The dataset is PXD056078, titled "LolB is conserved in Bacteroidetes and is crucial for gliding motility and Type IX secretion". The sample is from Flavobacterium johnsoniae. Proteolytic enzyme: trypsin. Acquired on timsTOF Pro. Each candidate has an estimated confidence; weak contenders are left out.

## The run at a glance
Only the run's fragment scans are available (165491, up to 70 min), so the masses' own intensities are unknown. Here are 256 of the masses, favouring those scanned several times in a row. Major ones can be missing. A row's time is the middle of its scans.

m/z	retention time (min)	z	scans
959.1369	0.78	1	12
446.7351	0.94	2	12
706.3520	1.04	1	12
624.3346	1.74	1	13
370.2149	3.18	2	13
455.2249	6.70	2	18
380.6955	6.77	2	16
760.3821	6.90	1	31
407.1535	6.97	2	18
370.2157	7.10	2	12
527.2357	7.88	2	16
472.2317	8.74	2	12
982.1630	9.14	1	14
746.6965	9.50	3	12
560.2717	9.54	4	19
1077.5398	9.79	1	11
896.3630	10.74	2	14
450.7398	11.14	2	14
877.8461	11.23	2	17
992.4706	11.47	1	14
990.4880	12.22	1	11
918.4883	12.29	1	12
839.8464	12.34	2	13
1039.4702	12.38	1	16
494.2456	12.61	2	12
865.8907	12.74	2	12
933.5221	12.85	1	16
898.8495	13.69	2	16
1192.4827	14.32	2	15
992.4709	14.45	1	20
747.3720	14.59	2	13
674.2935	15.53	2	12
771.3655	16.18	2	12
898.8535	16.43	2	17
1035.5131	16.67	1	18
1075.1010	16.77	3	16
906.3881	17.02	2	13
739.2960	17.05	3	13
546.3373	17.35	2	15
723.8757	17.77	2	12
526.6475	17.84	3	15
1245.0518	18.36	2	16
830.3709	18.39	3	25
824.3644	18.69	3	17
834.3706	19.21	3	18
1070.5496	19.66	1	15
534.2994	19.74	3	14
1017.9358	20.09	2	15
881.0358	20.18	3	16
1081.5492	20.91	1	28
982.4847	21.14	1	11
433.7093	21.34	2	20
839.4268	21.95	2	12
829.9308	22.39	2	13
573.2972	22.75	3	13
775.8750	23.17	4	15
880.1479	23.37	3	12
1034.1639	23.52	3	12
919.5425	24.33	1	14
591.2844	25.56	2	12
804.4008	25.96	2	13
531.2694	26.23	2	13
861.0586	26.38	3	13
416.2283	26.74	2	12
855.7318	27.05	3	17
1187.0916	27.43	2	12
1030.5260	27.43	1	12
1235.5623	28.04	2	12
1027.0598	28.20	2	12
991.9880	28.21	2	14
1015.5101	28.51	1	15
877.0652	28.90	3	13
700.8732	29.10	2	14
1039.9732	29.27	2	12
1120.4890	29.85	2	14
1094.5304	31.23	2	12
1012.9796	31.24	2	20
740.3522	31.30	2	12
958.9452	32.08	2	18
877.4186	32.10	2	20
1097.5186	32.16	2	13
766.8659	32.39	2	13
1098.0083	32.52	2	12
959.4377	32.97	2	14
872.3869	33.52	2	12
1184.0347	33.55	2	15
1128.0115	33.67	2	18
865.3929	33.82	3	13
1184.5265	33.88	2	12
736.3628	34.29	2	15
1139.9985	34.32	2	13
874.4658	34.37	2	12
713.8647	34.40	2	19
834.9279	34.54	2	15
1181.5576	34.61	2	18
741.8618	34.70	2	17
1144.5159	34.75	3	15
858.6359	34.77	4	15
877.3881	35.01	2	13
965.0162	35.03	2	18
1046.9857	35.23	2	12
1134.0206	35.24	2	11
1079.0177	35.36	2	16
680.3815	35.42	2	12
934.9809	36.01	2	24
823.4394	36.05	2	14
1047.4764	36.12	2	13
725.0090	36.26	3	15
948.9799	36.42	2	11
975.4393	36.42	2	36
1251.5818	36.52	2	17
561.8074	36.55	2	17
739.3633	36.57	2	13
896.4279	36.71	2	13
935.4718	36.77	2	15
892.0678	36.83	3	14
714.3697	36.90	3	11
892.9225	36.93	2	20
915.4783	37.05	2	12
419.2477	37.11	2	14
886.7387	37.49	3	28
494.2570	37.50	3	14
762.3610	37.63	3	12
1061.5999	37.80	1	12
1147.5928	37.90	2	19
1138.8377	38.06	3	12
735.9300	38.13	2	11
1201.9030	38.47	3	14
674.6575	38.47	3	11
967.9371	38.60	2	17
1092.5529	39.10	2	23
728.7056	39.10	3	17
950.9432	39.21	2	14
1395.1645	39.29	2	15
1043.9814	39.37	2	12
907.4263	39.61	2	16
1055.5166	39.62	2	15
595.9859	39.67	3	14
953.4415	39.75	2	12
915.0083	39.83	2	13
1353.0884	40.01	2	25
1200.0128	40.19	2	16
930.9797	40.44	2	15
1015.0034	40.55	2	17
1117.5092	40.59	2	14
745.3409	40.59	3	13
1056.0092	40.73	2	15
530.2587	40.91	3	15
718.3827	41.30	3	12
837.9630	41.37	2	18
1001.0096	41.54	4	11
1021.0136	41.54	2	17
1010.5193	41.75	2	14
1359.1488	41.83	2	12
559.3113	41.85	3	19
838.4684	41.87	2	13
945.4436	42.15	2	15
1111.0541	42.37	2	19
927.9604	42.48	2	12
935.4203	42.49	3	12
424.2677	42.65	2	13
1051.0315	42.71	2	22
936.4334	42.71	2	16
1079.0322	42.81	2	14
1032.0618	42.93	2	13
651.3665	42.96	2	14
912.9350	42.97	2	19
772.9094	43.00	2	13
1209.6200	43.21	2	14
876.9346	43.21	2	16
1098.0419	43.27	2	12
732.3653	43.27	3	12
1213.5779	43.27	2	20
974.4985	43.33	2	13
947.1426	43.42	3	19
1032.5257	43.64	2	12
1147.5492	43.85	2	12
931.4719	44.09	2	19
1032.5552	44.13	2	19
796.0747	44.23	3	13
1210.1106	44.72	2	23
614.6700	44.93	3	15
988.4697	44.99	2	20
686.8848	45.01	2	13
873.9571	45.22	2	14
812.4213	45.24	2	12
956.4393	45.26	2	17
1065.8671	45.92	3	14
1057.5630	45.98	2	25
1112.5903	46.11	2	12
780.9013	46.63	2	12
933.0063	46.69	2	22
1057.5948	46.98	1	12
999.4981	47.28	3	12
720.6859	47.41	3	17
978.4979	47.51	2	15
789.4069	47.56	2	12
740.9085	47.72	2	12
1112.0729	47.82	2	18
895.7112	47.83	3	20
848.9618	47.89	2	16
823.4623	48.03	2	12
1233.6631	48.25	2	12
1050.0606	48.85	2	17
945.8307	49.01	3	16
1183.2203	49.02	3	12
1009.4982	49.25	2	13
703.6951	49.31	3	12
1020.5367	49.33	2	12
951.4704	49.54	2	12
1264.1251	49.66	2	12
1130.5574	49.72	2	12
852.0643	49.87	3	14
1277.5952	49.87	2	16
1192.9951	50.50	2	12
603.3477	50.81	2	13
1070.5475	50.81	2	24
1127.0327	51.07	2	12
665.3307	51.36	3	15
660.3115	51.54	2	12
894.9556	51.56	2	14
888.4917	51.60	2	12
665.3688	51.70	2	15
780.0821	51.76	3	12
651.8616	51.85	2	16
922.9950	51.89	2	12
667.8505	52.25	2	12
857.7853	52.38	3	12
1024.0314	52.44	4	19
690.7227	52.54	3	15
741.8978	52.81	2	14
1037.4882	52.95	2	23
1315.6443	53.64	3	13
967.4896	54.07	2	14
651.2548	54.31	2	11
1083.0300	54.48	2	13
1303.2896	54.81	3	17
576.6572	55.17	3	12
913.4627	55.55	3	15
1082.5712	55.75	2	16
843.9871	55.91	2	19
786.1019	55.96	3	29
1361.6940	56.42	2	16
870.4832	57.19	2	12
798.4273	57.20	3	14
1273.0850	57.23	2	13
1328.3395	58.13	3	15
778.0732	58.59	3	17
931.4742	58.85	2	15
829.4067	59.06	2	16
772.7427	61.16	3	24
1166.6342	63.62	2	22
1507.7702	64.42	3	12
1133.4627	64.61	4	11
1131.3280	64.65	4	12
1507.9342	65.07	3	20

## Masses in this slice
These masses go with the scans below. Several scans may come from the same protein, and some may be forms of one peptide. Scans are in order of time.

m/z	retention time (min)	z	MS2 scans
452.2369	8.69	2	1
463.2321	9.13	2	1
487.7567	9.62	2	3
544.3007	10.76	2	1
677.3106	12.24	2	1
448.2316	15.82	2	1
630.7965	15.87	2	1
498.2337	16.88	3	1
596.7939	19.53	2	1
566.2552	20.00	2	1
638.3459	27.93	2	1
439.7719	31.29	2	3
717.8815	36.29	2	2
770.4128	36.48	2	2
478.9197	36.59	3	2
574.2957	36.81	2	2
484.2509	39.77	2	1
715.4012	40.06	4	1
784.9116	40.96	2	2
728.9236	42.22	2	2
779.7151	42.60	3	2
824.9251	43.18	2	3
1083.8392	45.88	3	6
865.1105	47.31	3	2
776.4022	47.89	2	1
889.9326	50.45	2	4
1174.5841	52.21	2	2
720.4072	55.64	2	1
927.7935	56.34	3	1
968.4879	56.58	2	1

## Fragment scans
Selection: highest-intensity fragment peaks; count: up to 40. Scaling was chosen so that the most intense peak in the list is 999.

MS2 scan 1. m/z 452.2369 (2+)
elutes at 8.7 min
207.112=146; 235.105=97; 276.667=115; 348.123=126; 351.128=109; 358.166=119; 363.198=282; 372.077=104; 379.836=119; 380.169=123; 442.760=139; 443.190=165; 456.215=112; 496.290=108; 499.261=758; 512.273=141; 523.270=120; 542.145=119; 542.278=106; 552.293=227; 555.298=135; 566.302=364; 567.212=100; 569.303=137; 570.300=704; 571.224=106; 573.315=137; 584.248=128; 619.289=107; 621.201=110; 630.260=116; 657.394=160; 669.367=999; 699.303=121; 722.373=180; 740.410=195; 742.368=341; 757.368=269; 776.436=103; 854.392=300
Candidates:
- YAVATGGHK, 99%
From: Ketol-acid reductoisomerase (NADP(+)) (ilvC, A5FFY3)
Assignments: 499.261 y5, 570.300 y6 +A, 669.367 y7 +V, 740.410 y8 +A, 235.105 b2 +YA, 757.368 b8, 552.293 y6-18, 207.112 a2

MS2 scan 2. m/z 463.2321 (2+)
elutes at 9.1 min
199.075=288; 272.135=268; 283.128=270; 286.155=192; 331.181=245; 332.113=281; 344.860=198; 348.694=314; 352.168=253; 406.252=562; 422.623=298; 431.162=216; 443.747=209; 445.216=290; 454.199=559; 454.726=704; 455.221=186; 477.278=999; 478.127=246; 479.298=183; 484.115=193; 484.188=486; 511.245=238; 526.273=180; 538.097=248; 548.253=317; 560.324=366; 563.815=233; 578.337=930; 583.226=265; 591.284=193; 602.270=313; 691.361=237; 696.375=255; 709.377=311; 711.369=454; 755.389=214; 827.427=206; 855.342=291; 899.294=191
Candidates:
- ESMTAMKK, 98%
From: Ketol-acid reductoisomerase (NADP(+)) (ilvC, A5FFY3)
Assignments: 406.252 y3 +MKK, 477.278 y4 +A, 578.337 y5 +T, 709.377 y6 +M, 560.324 y5-18, 691.361 y6-18, 199.075 b2-18, 431.162 b4-18, 331.181 internal AMK

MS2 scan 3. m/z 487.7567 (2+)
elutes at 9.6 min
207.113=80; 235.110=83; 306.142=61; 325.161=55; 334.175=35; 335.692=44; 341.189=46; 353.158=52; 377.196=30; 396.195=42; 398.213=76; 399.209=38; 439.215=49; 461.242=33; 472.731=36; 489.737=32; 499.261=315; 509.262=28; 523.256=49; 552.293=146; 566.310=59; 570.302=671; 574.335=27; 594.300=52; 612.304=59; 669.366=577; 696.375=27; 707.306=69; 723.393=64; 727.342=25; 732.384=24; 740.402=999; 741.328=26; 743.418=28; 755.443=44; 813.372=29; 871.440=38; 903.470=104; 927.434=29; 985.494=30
Compared with scan 1, the neutral mass is about 71.04 Da heavier. The peaks in common include that scan's y5, y6, y7 and y8. Moved by the same mass: scan 1's b2 to 306.142 (b3 here).
Candidates:
- AYAVATGGHK, 99%
From: Ketol-acid reductoisomerase (NADP(+)) (ilvC, A5FFY3)
Assignments: 341.189 y3 +GHK, 398.213 y4 +G, 499.261 y5 +T, 570.302 y6 +A, 669.366 y7 +V, 740.402 y8 +A, 903.470 y9 +Y, 235.110 b2 +AY, 306.142 b3 +A, 552.293 y6-18, 207.113 a2, 334.175 internal YAV, 353.158 internal TGGH

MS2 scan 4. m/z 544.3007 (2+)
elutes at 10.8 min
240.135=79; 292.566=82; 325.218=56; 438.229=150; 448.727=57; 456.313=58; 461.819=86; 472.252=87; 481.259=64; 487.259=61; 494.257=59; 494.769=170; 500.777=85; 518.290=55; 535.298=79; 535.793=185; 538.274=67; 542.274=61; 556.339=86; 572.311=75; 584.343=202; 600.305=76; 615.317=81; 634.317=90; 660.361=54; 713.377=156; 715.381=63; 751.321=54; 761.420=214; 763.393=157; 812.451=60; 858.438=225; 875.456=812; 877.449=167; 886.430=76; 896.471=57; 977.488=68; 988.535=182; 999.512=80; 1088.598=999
Candidates:
- VLNKEEVEK, 99%
From: NAD(P)-dependent dehydrogenase, short-chain alcohol dehydrogenase family (SAMN05444388_11266, A0A1M5TWQ8)
Assignments: 875.456 y7, 438.229 y7(2+), 988.535 y8 +L, 494.769 y8(2+), 584.343 b5, 713.377 b6 +E, 812.451 b7 +V, 535.298 parent-18(2+), 535.793 parent-17(2+)

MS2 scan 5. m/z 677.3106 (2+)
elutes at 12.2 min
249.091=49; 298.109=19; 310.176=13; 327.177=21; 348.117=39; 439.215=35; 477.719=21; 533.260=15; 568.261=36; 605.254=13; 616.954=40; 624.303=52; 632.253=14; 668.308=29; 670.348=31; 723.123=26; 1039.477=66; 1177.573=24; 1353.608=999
Candidates:
- C(cam)PGSEVREEYK, 90%
From: Ketol-acid reductoisomerase (NADP(+)) (ilvC, A5FFY3)
Assignments: 310.176 y2 +YK, 439.215 y3 +E, 568.261 y4 +E, 668.308 parent-18(2+), 1353.608 parent

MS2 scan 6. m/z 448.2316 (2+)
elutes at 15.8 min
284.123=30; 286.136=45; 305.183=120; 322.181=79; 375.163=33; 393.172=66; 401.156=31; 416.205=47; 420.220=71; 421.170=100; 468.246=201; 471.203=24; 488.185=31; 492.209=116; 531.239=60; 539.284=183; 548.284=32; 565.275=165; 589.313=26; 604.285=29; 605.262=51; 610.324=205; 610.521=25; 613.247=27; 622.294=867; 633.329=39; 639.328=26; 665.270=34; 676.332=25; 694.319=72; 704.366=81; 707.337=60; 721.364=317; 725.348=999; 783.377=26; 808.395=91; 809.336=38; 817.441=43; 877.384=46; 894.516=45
Candidates:
- GIDAAYASK, 99%
From: Ketol-acid reductoisomerase (NADP(+)) (ilvC, A5FFY3)
Assignments: 305.183 y3 +ASK, 468.246 y4 +Y, 539.284 y5 +A, 610.324 y6 +A, 725.348 y7 +D, 707.337 y7-18, 421.170 internal DAAY

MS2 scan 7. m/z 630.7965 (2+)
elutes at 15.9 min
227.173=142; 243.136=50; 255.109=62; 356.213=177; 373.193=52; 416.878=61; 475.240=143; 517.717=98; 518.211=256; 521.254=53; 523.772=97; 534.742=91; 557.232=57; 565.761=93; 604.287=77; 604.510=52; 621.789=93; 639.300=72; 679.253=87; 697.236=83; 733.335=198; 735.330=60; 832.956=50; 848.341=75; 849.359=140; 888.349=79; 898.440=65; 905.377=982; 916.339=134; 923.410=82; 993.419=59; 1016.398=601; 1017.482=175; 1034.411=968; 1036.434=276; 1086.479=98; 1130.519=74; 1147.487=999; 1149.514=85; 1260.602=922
Candidates:
- ILEGDEEHYR, 99%
From: Small ribosomal subunit biogenesis GTPase RsgA (rsgA, A5FML2)
Assignments: 475.240 y3 +HYR, 604.287 y4 +E, 733.335 y5 +E, 848.341 y6 +D, 905.377 y7 +G, 1034.411 y8 +E, 517.717 y8(2+), 1147.487 y9 +L, 227.173 b2 +IL, 356.213 b3 +E, 923.410 b8, 1086.479 b9 +Y, 888.349 y7-17, 1016.398 y8-18, 639.300 b6-18, 534.742 b9-18(2+), 621.789 parent-18(2+), 243.136 internal LE

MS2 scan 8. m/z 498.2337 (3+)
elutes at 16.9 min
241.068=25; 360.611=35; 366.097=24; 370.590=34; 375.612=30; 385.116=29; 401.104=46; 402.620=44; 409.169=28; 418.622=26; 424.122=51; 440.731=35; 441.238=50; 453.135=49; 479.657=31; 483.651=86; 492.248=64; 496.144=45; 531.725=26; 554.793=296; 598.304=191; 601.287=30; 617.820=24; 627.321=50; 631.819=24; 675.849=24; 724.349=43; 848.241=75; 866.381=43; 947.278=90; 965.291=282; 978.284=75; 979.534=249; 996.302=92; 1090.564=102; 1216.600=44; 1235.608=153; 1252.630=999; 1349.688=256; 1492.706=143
Candidates:
- C(pyrocam)PGSEVREEYKR, 90%
From: Ketol-acid reductoisomerase (NADP(+)) (ilvC, A5FFY3)
Assignments: 724.349 y5, 440.731 y6(2+) +R, 979.534 y7 +V, 554.793 y8(2+) +E, 598.304 y9(2+) +S, 1252.630 y10 +G, 1349.688 y11 +P, 241.068 b2 +C(pyrocam)P, 385.116 b4 +GS, 1090.564 y8-18, 1235.608 y10-17, 617.820 y10-18(2+), 496.144 b5-18

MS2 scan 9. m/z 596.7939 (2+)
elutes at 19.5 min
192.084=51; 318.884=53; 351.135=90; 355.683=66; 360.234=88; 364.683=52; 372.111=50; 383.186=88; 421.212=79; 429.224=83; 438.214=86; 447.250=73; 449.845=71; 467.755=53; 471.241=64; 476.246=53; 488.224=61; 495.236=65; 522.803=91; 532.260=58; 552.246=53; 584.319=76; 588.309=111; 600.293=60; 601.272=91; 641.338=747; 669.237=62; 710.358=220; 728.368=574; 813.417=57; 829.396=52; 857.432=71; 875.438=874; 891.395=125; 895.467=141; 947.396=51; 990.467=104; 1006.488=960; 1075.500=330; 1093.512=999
Candidates:
- VSMFSGHSGVGK, 99%
From: Small ribosomal subunit biogenesis GTPase RsgA (rsgA, A5FML2)
Assignments: 447.250 y5, 584.319 y6 +H, 641.338 y7 +G, 728.368 y8 +S, 364.683 y8(2+), 875.438 y9 +F, 438.214 y9(2+), 1006.488 y10 +M, 1093.512 y11 +S, 552.246 b5, 495.236 b10(2+), 710.358 y8-18, 355.683 y8-18(2+), 857.432 y9-18, 429.224 y9-18(2+), 1075.500 y11-18

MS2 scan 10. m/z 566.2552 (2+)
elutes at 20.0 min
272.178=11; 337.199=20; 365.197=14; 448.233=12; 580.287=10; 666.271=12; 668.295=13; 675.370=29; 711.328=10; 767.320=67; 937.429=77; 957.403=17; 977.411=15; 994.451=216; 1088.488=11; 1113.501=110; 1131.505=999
Candidates:
- HGGITNMMDR, 99%
From: Ketol-acid reductoisomerase (NADP(+)) (ilvC, A5FFY3)
Assignments: 666.271 y5, 767.320 y6 +T, 937.429 y8 +GI, 994.451 y9 +G, 365.197 b4, 580.287 b6 +TN, 711.328 b7 +M, 957.403 b9 +MD, 448.233 b5-18, 337.199 a4, 1131.505 parent

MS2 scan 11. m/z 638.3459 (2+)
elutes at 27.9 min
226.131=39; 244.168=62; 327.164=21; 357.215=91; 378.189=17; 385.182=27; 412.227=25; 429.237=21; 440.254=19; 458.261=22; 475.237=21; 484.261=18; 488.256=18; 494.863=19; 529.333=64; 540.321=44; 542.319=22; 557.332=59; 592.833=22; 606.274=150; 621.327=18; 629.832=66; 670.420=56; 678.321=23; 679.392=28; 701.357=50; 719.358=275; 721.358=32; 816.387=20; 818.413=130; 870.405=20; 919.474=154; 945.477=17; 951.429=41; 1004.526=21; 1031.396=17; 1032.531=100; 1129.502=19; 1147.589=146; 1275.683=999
Candidates:
- KDITVIMC(cam)APK, 99%
From: Ketol-acid reductoisomerase (NADP(+)) (ilvC, A5FFY3)
Assignments: 244.168 y2 +PK, 475.237 y4 +C(cam)A, 606.274 y5 +M, 719.358 y6 +I, 818.413 y7 +V, 919.474 y8 +T, 1147.589 y10 +DI, 357.215 b3 +KDI, 458.261 b4 +T, 557.332 b5 +V, 670.420 b6 +I, 1032.531 b9 +MC(cam)A, 440.254 b4-18, 529.333 a5, 1004.526 a9, 629.832 parent-17(2+), 1275.683 parent, 429.237 internal DITV

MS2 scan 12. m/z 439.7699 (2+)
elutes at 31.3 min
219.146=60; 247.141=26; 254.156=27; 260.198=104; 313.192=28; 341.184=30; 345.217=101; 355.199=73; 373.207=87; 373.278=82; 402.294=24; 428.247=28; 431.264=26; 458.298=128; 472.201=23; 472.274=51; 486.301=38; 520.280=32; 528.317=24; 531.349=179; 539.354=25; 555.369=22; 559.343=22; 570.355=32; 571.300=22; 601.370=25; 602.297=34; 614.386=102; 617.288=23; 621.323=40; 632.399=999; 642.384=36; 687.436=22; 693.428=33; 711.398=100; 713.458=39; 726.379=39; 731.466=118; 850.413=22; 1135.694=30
Candidates:
- FVTGTILK, 99%
From: NAD(P)-dependent dehydrogenase, short-chain alcohol dehydrogenase family (SAMN05444388_11266, A0A1M5TWQ8)
Assignments: 260.198 y2 +LK, 373.278 y3 +I, 531.349 y5 +GT, 632.399 y6 +T, 731.466 y7 +V, 247.141 b2 +FV, 614.386 y6-18, 713.458 y7-18, 219.146 a2, 431.264 parent-17(2+), 373.207 internal TGTI

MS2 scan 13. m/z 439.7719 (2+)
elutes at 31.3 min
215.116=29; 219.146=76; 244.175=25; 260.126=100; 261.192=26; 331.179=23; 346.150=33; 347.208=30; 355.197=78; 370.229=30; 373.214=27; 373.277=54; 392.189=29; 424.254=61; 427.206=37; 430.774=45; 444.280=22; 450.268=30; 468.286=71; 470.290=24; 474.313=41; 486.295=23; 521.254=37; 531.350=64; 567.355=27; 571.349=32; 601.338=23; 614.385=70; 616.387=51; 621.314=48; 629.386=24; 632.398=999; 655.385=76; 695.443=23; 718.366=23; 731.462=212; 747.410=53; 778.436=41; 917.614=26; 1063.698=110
Same precursor as scan 12 and at about the same time. Recurring here: scan 12's y3, y5, y6 and y7.
Candidates:
- FVTGTILK, 99%
From: NAD(P)-dependent dehydrogenase, short-chain alcohol dehydrogenase family (SAMN05444388_11266, A0A1M5TWQ8)
Assignments: 373.277 y3 +ILK, 531.350 y5 +GT, 632.398 y6 +T, 731.462 y7 +V, 614.385 y6-18, 601.338 b6-18, 219.146 a2, 430.774 parent-18(2+), 260.126 internal TGT

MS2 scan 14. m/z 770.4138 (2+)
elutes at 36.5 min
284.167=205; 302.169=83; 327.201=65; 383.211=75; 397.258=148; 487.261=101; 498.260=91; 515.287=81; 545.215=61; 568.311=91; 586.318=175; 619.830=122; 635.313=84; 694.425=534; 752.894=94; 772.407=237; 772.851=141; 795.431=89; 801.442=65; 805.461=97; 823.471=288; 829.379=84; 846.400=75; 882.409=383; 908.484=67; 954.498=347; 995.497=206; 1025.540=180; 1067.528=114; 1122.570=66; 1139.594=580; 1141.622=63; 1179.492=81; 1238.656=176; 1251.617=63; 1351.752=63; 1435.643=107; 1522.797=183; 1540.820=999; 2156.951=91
Candidates:
- STLVNAMEPSLHLK, 99%
From: Small ribosomal subunit biogenesis GTPase RsgA (rsgA, A5FML2)
Assignments: 397.258 y3 +HLK, 694.425 y6 +PSL, 823.471 y7 +E, 954.498 y8 +M, 1025.540 y9 +A, 1139.594 y10 +N, 1238.656 y11 +V, 619.830 y11(2+), 1351.752 y12 +L, 302.169 b3 +STL, 515.287 b5 +VN, 586.318 b6 +A, 846.400 b8 +ME, 805.461 y7-18, 1122.570 y10-17, 498.260 b5-17, 568.311 b6-18, 829.379 b8-17, 327.201 internal LVN

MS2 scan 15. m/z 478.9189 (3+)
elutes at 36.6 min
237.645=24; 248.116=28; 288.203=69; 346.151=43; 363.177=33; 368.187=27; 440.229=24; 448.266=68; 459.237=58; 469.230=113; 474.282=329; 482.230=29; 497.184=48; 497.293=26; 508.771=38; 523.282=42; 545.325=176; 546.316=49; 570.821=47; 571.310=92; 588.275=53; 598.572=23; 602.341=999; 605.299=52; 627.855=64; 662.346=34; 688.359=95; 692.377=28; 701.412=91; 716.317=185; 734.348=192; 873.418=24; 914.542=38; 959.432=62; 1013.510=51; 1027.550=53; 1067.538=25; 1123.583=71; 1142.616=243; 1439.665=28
Candidates:
- QHPIEEVGAWLR, 99%
From: Ketol-acid reductoisomerase (NADP(+)) (ilvC, A5FFY3)
Assignments: 288.203 y2 +LR, 474.282 y3 +W, 237.645 y3(2+), 545.325 y4 +A, 602.341 y5 +G, 701.412 y6 +V, 363.177 b3 +QHP, 605.299 b5 +IE, 734.348 b6 +E, 248.116 b2-18, 346.151 b3-17, 459.237 b4-17, 588.275 b5-17, 873.418 b8-17, 469.230 internal PIEE

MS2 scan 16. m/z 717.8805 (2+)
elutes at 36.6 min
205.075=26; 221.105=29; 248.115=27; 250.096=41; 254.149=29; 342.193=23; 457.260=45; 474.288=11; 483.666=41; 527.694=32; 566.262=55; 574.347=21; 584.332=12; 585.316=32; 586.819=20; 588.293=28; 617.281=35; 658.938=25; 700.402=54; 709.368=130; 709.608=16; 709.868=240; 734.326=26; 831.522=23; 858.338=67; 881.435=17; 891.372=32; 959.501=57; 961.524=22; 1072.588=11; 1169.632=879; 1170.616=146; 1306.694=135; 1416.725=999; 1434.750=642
Candidates:
- QHPIEEVGAWLR, 90%
From: Ketol-acid reductoisomerase (NADP(+)) (ilvC, A5FFY3)
Assignments: 474.288 y3 +WLR, 959.501 y8, 1072.588 y9 +I, 1169.632 y10 +P, 585.316 y10(2+), 1306.694 y11 +H, 457.260 y3-17, 248.115 b2-18, 709.368 parent-17(2+), 1434.750 parent

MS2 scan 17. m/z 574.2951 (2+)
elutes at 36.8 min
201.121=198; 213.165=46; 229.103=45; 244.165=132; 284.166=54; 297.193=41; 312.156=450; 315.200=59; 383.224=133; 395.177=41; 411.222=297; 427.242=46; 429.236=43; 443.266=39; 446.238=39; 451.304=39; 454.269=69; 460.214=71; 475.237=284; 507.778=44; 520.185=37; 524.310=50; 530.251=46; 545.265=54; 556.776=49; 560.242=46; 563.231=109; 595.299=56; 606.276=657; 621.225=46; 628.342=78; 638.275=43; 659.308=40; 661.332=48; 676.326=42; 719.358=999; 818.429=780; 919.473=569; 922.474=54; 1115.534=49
Compared with scan 11, this peptide measures about 128.10 Da lighter. Shared peaks include scan 11's y2, y4, y5, y6, y7 and y8. Moved by the same mass: that scan's b5 to 429.236 (b4 here).
Candidates:
- DITVIMC(cam)APK, 99%
From: Ketol-acid reductoisomerase (NADP(+)) (ilvC, A5FFY3)
Assignments: 244.165 y2 +PK, 315.200 y3 +A, 475.237 y4 +C(cam), 606.276 y5 +M, 719.358 y6 +I, 818.429 y7 +V, 919.473 y8 +T, 429.236 b4, 297.193 y3-18, 507.778 y9-18(2+), 312.156 b3-18, 411.222 b4-18, 524.310 b5-18, 201.121 a2

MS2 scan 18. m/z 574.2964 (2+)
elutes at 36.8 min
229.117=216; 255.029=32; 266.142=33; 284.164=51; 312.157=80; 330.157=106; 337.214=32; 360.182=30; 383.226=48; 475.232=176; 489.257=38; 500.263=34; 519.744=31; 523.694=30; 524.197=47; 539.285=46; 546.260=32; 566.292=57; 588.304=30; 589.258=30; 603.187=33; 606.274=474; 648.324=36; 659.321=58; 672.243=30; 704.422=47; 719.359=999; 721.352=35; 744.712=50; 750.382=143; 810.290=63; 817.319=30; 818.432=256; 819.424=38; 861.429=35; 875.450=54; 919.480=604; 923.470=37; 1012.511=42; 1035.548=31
The same precursor as scan 17 and at about the same time. Shared peaks include that scan's y4, y5, y6, y7 and y8.
Candidates:
- DITVIMC(cam)APK, 99%
From: Ketol-acid reductoisomerase (NADP(+)) (ilvC, A5FFY3)
Assignments: 475.232 y4, 606.274 y5 +M, 719.359 y6 +I, 360.182 y6(2+), 818.432 y7 +V, 919.480 y8 +T, 229.117 b2 +DI, 589.258 y5-17, 312.157 b3-18

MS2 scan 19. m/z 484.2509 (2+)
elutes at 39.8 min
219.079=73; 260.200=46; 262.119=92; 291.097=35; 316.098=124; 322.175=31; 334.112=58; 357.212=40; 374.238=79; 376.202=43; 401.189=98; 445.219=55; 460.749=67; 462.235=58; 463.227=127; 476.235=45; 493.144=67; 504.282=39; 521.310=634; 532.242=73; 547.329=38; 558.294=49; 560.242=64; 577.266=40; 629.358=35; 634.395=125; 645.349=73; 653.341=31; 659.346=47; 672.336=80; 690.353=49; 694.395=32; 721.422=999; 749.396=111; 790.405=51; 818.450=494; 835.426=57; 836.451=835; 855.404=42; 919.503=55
Candidates:
- MDSIFNLK, 99%
From: NAD(P)-dependent dehydrogenase, short-chain alcohol dehydrogenase family (SAMN05444388_11266, A0A1M5TWQ8)
Assignments: 260.200 y2 +LK, 374.238 y3 +N, 521.310 y4 +F, 634.395 y5 +I, 721.422 y6 +S, 836.451 y7 +D, 334.112 b3 +MDS, 357.212 y3-17, 504.282 y4-17, 818.450 y7-18, 316.098 b3-18, 219.079 a2, 262.119 internal FN, 462.235 internal SIFN

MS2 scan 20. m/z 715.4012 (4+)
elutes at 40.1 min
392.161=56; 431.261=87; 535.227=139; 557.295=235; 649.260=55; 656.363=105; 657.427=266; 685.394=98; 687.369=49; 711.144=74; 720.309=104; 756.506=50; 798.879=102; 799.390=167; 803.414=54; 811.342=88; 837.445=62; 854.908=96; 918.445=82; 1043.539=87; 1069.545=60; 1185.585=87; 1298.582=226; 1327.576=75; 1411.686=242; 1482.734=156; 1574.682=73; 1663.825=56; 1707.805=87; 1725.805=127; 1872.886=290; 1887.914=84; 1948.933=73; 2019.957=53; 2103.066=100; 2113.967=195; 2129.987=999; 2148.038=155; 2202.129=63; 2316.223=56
Candidates:
- KVETNIIGKPFSTSNGVDNTVLIAVNK, 60%
From: Ketol-acid reductoisomerase (NADP(+)) (ilvC, A5FFY3), if the peptide is right
Assignments: 431.261 y4, 657.427 y6 +LI, 756.506 y7 +V, 685.394 b6, 837.445 b16(2+), 2103.066 b20, 2202.129 b21 +V, 711.144 parent-17(4+)

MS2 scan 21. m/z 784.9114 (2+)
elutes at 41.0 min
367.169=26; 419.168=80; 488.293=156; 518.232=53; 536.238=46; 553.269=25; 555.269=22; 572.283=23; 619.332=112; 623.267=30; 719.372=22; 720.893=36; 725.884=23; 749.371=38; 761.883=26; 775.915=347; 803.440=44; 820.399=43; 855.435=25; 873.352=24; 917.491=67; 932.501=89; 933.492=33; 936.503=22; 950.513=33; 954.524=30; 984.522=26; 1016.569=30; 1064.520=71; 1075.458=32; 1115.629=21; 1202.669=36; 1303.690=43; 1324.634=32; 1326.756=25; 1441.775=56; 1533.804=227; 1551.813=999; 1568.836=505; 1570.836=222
Candidates:
- QHTSVVNAIMPLMK, 90%
From: Ketol-acid reductoisomerase (NADP(+)) (ilvC, A5FFY3)
Assignments: 488.293 y4, 619.332 y5 +M, 803.440 y7 +AI, 917.491 y8 +N, 1016.569 y9 +V, 1115.629 y10 +V, 1202.669 y11 +S, 1303.690 y12 +T, 720.893 y13(2+) +H, 367.169 b3 +QHT, 553.269 b5 +SV, 950.513 b9, 536.238 b5-17, 749.371 b7-17, 820.399 b8-17, 932.501 b9-18, 933.492 b9-17, 1064.520 b10-17, 775.915 parent-18(2+), 1568.836 parent

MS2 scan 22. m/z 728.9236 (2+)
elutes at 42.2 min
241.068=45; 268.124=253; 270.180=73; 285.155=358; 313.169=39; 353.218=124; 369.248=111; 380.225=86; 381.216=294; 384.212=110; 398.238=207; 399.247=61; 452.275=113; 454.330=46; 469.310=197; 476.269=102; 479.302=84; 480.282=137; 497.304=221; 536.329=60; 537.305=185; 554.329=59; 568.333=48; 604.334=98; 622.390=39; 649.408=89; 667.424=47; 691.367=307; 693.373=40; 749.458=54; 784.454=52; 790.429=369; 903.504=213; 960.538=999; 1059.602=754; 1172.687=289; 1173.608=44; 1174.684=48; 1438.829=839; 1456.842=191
Candidates:
- QGVIVGIVSQSLEK, 50%
- QGVIVGIVSQSIEK, 50%
The I/L forms fit the peaks equally well.
From: NAD(P)-dependent dehydrogenase, short-chain alcohol dehydrogenase family (SAMN05444388_11266, A0A1M5TWQ8)
Assignments, assuming the first: 476.269 y4, 604.334 y5 +Q, 691.367 y6 +S, 790.429 y7 +V, 903.504 y8 +I, 960.538 y9 +G, 1059.602 y10 +V, 1172.687 y11 +I, 285.155 b3 +QGV, 398.238 b4 +I, 497.304 b5 +V, 554.329 b6 +G, 667.424 b7 +I, 268.124 b3-17, 380.225 b4-18, 381.216 b4-17, 479.302 b5-18, 480.282 b5-17, 536.329 b6-18, 537.305 b6-17, 649.408 b7-18, 749.458 b8-17, 469.310 a5, 1456.842 parent, 270.180 internal GVI, 369.248 internal GVIV

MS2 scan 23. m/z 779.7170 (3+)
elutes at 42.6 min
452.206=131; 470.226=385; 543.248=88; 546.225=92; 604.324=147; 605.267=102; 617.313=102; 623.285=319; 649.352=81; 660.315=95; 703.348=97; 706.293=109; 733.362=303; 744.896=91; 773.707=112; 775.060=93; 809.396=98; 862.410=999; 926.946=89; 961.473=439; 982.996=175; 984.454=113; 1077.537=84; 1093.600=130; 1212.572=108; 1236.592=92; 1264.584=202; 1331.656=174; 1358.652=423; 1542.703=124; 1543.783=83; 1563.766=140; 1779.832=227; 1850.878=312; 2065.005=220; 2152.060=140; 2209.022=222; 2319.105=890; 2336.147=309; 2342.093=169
Candidates:
- QGSTLAYSHGFNIVEEGMQIR, 90%
From: Ketol-acid reductoisomerase (NADP(+)) (ilvC, A5FFY3)
Assignments: 604.324 y5, 733.362 y6 +E, 862.410 y7 +E, 961.473 y8 +V, 1779.832 y15, 1850.878 y16 +A, 2065.005 y18 +TL, 2152.060 y19 +S, 470.226 b5-17, 703.348 b7-18, 984.454 b10-18, 623.285 b12-18(2+), 1358.652 b13-18, 773.707 parent-18(3+)

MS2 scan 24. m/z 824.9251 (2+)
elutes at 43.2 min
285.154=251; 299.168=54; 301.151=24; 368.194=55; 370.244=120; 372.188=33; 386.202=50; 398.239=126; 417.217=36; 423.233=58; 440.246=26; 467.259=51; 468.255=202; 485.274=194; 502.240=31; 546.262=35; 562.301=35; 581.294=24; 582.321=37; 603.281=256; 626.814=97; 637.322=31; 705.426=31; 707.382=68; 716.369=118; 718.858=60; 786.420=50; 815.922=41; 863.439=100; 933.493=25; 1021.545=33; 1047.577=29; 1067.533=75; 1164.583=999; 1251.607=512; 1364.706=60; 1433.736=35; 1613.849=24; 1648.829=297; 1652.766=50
Candidates:
- VNAISPGFFIGEQNR, 99%
From: NAD(P)-dependent dehydrogenase, short-chain alcohol dehydrogenase family (SAMN05444388_11266, A0A1M5TWQ8)
Assignments: 417.217 y3 +QNR, 546.262 y4 +E, 603.281 y5 +G, 716.369 y6 +I, 863.439 y7 +F, 1067.533 y9 +GF, 1164.583 y10 +P, 1251.607 y11 +S, 1364.706 y12 +I, 285.154 b3 +VNA, 398.239 b4 +I, 485.274 b5 +S, 582.321 b6 +P, 786.420 b8 +GF, 933.493 b9 +F, 467.259 b5-18, 370.244 a4, 815.922 parent-18(2+), 386.202 internal NAIS, 562.301 internal PGFFI

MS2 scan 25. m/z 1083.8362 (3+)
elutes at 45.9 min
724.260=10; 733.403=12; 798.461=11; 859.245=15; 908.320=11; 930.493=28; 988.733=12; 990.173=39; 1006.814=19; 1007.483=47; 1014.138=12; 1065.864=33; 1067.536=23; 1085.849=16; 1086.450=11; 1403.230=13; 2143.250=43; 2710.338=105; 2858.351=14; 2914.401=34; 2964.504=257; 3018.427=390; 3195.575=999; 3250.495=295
Candidates: unknown

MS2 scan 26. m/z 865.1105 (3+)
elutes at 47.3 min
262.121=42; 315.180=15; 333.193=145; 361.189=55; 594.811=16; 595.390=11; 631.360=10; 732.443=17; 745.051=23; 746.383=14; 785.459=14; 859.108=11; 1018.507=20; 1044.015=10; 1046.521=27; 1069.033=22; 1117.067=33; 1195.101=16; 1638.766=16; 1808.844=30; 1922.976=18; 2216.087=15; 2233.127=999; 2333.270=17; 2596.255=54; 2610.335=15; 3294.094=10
Candidates:
- GFGVPTLIAVHPENDPNGFGLDQAK, 90%
From: Ketol-acid reductoisomerase (NADP(+)) (ilvC, A5FFY3)
Assignments: 1046.521 y10, 1638.766 y15, 1808.844 y17 +AV, 2233.127 y21, 1117.067 y21(2+), 1195.101 y23(2+) +GV, 262.121 b3 +GFG, 361.189 b4 +V, 785.459 b8, 2216.087 y21-17, 333.193 a4, 859.108 parent-18(3+)

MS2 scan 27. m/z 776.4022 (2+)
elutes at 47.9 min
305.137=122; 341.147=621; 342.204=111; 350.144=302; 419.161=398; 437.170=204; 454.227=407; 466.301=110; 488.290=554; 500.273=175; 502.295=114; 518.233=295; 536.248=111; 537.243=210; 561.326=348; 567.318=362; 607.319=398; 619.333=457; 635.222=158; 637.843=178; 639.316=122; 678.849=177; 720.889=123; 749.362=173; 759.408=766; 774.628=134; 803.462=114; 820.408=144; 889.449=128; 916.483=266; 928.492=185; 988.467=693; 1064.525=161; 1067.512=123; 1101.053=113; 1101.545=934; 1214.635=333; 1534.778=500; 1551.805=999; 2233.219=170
Relative to scan 21, the neutral mass is about 17.02 Da lighter. Shared peaks include scan 21's y4, y5 and y13(2+). Moved by the same mass: that scan's b3 to 350.144, b5 to 536.248.
Candidates:
- (pyro)-QHTSVVNAIMPLMK, 99%
From: Ketol-acid reductoisomerase (NADP(+)) (ilvC, A5FFY3)
Assignments: 488.290 y4, 619.333 y5 +M, 803.462 y7 +AI, 720.889 y13(2+), 350.144 b3 +(pyro)-QHT, 437.170 b4 +S, 536.248 b5 +V, 749.362 b7 +VN, 820.408 b8 +A, 1064.525 b10 +IM, 637.843 b12(2+) +PL, 500.273 y9-17(2+), 419.161 b4-18, 518.233 b5-18, 1551.805 parent

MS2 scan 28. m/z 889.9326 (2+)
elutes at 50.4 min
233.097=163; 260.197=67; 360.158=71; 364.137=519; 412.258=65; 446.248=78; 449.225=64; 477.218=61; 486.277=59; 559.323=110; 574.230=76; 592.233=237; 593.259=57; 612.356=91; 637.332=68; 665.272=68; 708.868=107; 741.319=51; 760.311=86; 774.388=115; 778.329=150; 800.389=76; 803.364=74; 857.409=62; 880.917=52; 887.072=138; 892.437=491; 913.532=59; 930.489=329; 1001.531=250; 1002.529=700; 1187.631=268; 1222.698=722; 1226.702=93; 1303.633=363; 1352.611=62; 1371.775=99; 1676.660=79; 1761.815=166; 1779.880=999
Candidates:
- TMMIDWANDDVNLLK, 90%
From: Ketol-acid reductoisomerase (NADP(+)) (ilvC, A5FFY3)
Assignments: 260.197 y2 +LK, 930.489 y8, 1001.531 y9 +A, 233.097 b2 +TM, 364.137 b3 +M, 477.218 b4 +I, 778.329 b6 +DW, 574.230 b5-18, 760.311 b6-18, 449.225 a4, 880.917 parent-18(2+), 360.158 internal MID

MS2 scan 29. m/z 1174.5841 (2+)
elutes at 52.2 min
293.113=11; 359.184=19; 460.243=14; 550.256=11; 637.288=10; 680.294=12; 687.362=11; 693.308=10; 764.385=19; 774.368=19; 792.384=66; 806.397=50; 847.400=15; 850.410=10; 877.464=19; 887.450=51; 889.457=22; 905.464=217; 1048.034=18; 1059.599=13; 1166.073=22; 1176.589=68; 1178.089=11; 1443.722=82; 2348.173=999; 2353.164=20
Candidates:
- VGTYEELIPTADLVC(cam)NLTPDK, 90%
From: Ketol-acid reductoisomerase (NADP(+)) (ilvC, A5FFY3)
Assignments: 460.243 y4, 687.362 y6 +NL, 847.400 y7 +C(cam), 1443.722 y13, 550.256 b5, 792.384 b7 +EL, 905.464 b8 +I, 774.368 b7-18, 887.450 b8-18, 764.385 a7, 1166.073 parent-17(2+), 2348.173 parent

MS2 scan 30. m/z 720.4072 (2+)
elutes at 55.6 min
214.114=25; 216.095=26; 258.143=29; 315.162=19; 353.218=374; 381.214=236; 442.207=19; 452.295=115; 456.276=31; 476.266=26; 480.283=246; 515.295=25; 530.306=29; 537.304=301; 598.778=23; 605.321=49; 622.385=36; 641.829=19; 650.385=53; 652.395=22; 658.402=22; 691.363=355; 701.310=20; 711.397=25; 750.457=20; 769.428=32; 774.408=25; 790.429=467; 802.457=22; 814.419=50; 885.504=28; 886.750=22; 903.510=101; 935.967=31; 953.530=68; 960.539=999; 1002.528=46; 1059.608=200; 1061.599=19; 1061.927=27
Candidates:
- (pyro)-QGVIVGIVSQSLEK, 45%
- (pyro)-QGVIVGIVSQSIEK, 45%
The I/L forms fit the peaks equally well.
From: NAD(P)-dependent dehydrogenase, short-chain alcohol dehydrogenase family (SAMN05444388_11266, A0A1M5TWQ8)
Assignments, assuming the first: 476.266 y4, 691.363 y6 +SQ, 790.429 y7 +V, 903.510 y8 +I, 960.539 y9 +G, 1059.608 y10 +V, 530.306 y10(2+), 381.214 b4, 480.283 b5 +V, 537.304 b6 +G, 650.385 b7 +I, 258.143 y2-18, 885.504 y8-18, 353.218 a4, 711.397 parent-18(2+)

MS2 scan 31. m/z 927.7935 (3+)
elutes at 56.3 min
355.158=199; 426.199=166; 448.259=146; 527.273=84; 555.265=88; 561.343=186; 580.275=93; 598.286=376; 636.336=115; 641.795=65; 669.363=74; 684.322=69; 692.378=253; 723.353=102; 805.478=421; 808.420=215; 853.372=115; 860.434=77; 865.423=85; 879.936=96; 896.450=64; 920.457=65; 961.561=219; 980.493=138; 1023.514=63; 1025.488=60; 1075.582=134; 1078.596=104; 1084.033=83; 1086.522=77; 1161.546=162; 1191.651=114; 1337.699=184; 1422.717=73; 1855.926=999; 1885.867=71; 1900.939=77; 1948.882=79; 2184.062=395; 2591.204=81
Candidates:
- TAPQEAPISEQEYFDNGVLMIAMVK, 90%
From: Ketol-acid reductoisomerase (NADP(+)) (ilvC, A5FFY3)
Assignments: 448.259 y4, 561.343 y5 +I, 692.378 y6 +M, 805.478 y7 +L, 961.561 y9 +GV, 1075.582 y10 +N, 1337.699 y12 +FD, 669.363 y12(2+), 2184.062 y19, 598.286 b6, 808.420 b8 +PI, 1084.033 y19-17(2+), 2591.204 y23-18, 580.275 b6-18, 426.199 internal APQE, 636.336 internal PQEAPI, 684.322 internal PISEQE

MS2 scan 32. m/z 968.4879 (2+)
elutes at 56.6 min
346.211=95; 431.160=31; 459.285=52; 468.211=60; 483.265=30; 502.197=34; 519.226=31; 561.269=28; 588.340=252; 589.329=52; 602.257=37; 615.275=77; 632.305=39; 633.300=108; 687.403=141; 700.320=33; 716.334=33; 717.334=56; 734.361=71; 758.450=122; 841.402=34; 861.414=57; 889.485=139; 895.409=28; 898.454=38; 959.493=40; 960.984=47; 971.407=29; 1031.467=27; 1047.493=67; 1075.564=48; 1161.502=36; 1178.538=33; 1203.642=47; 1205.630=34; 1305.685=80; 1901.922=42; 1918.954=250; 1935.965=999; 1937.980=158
Candidates:
- AAIDNFTQWMAVELAQK, 99%
From: NAD(P)-dependent dehydrogenase, short-chain alcohol dehydrogenase family (SAMN05444388_11266, A0A1M5TWQ8)
Assignments: 346.211 y3 +AQK, 588.340 y5 +EL, 687.403 y6 +V, 758.450 y7 +A, 889.485 y8 +M, 1075.564 y9 +W, 1203.642 y10 +Q, 632.305 b6, 861.414 b8 +TQ, 1047.493 b9 +W, 1178.538 b10 +M, 468.211 b5-17, 615.275 b6-17, 716.334 b7-17, 1161.502 b10-17, 959.493 parent-18(2+), 1935.965 parent

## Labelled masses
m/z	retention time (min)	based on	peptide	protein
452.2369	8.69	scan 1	YAVATGGHK	ilvC
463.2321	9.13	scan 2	ESMTAMKK	ilvC
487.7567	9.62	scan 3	AYAVATGGHK	ilvC
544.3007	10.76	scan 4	VLNKEEVEK	NAD(P)-dependent dehydrogenase, short-chain alcohol dehydrogenase family (A0A1M5TWQ8)
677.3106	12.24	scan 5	C(cam)PGSEVREEYK	ilvC
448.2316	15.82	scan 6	GIDAAYASK	ilvC
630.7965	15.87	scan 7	ILEGDEEHYR	rsgA
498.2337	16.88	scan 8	C(pyrocam)PGSEVREEYKR	ilvC
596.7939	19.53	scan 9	VSMFSGHSGVGK	rsgA
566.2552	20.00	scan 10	HGGITNMMDR	ilvC
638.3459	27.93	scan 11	KDITVIMC(cam)APK	ilvC
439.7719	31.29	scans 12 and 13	FVTGTILK	NAD(P)-dependent dehydrogenase, short-chain alcohol dehydrogenase family (A0A1M5TWQ8)
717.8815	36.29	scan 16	QHPIEEVGAWLR	ilvC
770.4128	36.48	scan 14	STLVNAMEPSLHLK	rsgA
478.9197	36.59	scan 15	QHPIEEVGAWLR	ilvC
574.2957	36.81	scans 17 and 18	DITVIMC(cam)APK	ilvC
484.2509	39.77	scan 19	MDSIFNLK	NAD(P)-dependent dehydrogenase, short-chain alcohol dehydrogenase family (A0A1M5TWQ8)
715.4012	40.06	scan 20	KVETNIIGKPFSTSNGVDNTVLIAVNK (uncertain)	ilvC, if the peptide is right
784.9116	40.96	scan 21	QHTSVVNAIMPLMK	ilvC
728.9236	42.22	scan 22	QGVIVGIVSQSLEK (I or L uncertain)	NAD(P)-dependent dehydrogenase, short-chain alcohol dehydrogenase family (A0A1M5TWQ8)
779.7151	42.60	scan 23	QGSTLAYSHGFNIVEEGMQIR	ilvC
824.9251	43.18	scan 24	VNAISPGFFIGEQNR	NAD(P)-dependent dehydrogenase, short-chain alcohol dehydrogenase family (A0A1M5TWQ8)
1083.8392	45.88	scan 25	no label	-
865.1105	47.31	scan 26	GFGVPTLIAVHPENDPNGFGLDQAK	ilvC
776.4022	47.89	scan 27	(pyro)-QHTSVVNAIMPLMK	ilvC
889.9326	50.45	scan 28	TMMIDWANDDVNLLK	ilvC
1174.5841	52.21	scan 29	VGTYEELIPTADLVC(cam)NLTPDK	ilvC
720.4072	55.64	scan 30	(pyro)-QGVIVGIVSQSLEK (I or L uncertain)	NAD(P)-dependent dehydrogenase, short-chain alcohol dehydrogenase family (A0A1M5TWQ8)
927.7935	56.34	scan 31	TAPQEAPISEQEYFDNGVLMIAMVK	ilvC
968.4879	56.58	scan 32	AAIDNFTQWMAVELAQK	NAD(P)-dependent dehydrogenase, short-chain alcohol dehydrogenase family (A0A1M5TWQ8)

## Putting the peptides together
- Scans 1, 2, 3, 5, 6, 8, 10, 11, 15, 16, 17, 18, 21, 23, 26, 27, 28, 29 and 31: 16 peptides of Ketol-acid reductoisomerase (NADP(+)) (ilvC, A5FFY3). These scans cover residues 89-202, 244-252, 267-276, 315-329, 342-366 and 468-487 of its 489 residues. Scan 20 may belong here too.
- Scans 4, 12, 13, 19, 22, 24, 30 and 32: 6 peptides of NAD(P)-dependent dehydrogenase, short-chain alcohol dehydrogenase family (SAMN05444388_11266, A0A1M5TWQ8). These scans cover residues 1-8, 32-45, 67-75, 170-186, 193-207 and 253-260 of its 270 residues.
- Scans 7, 9 and 14: 3 peptides of Small ribosomal subunit biogenesis GTPase RsgA (rsgA, A5FML2). These scans cover residues 178-203 and 300-309 of its 325 residues.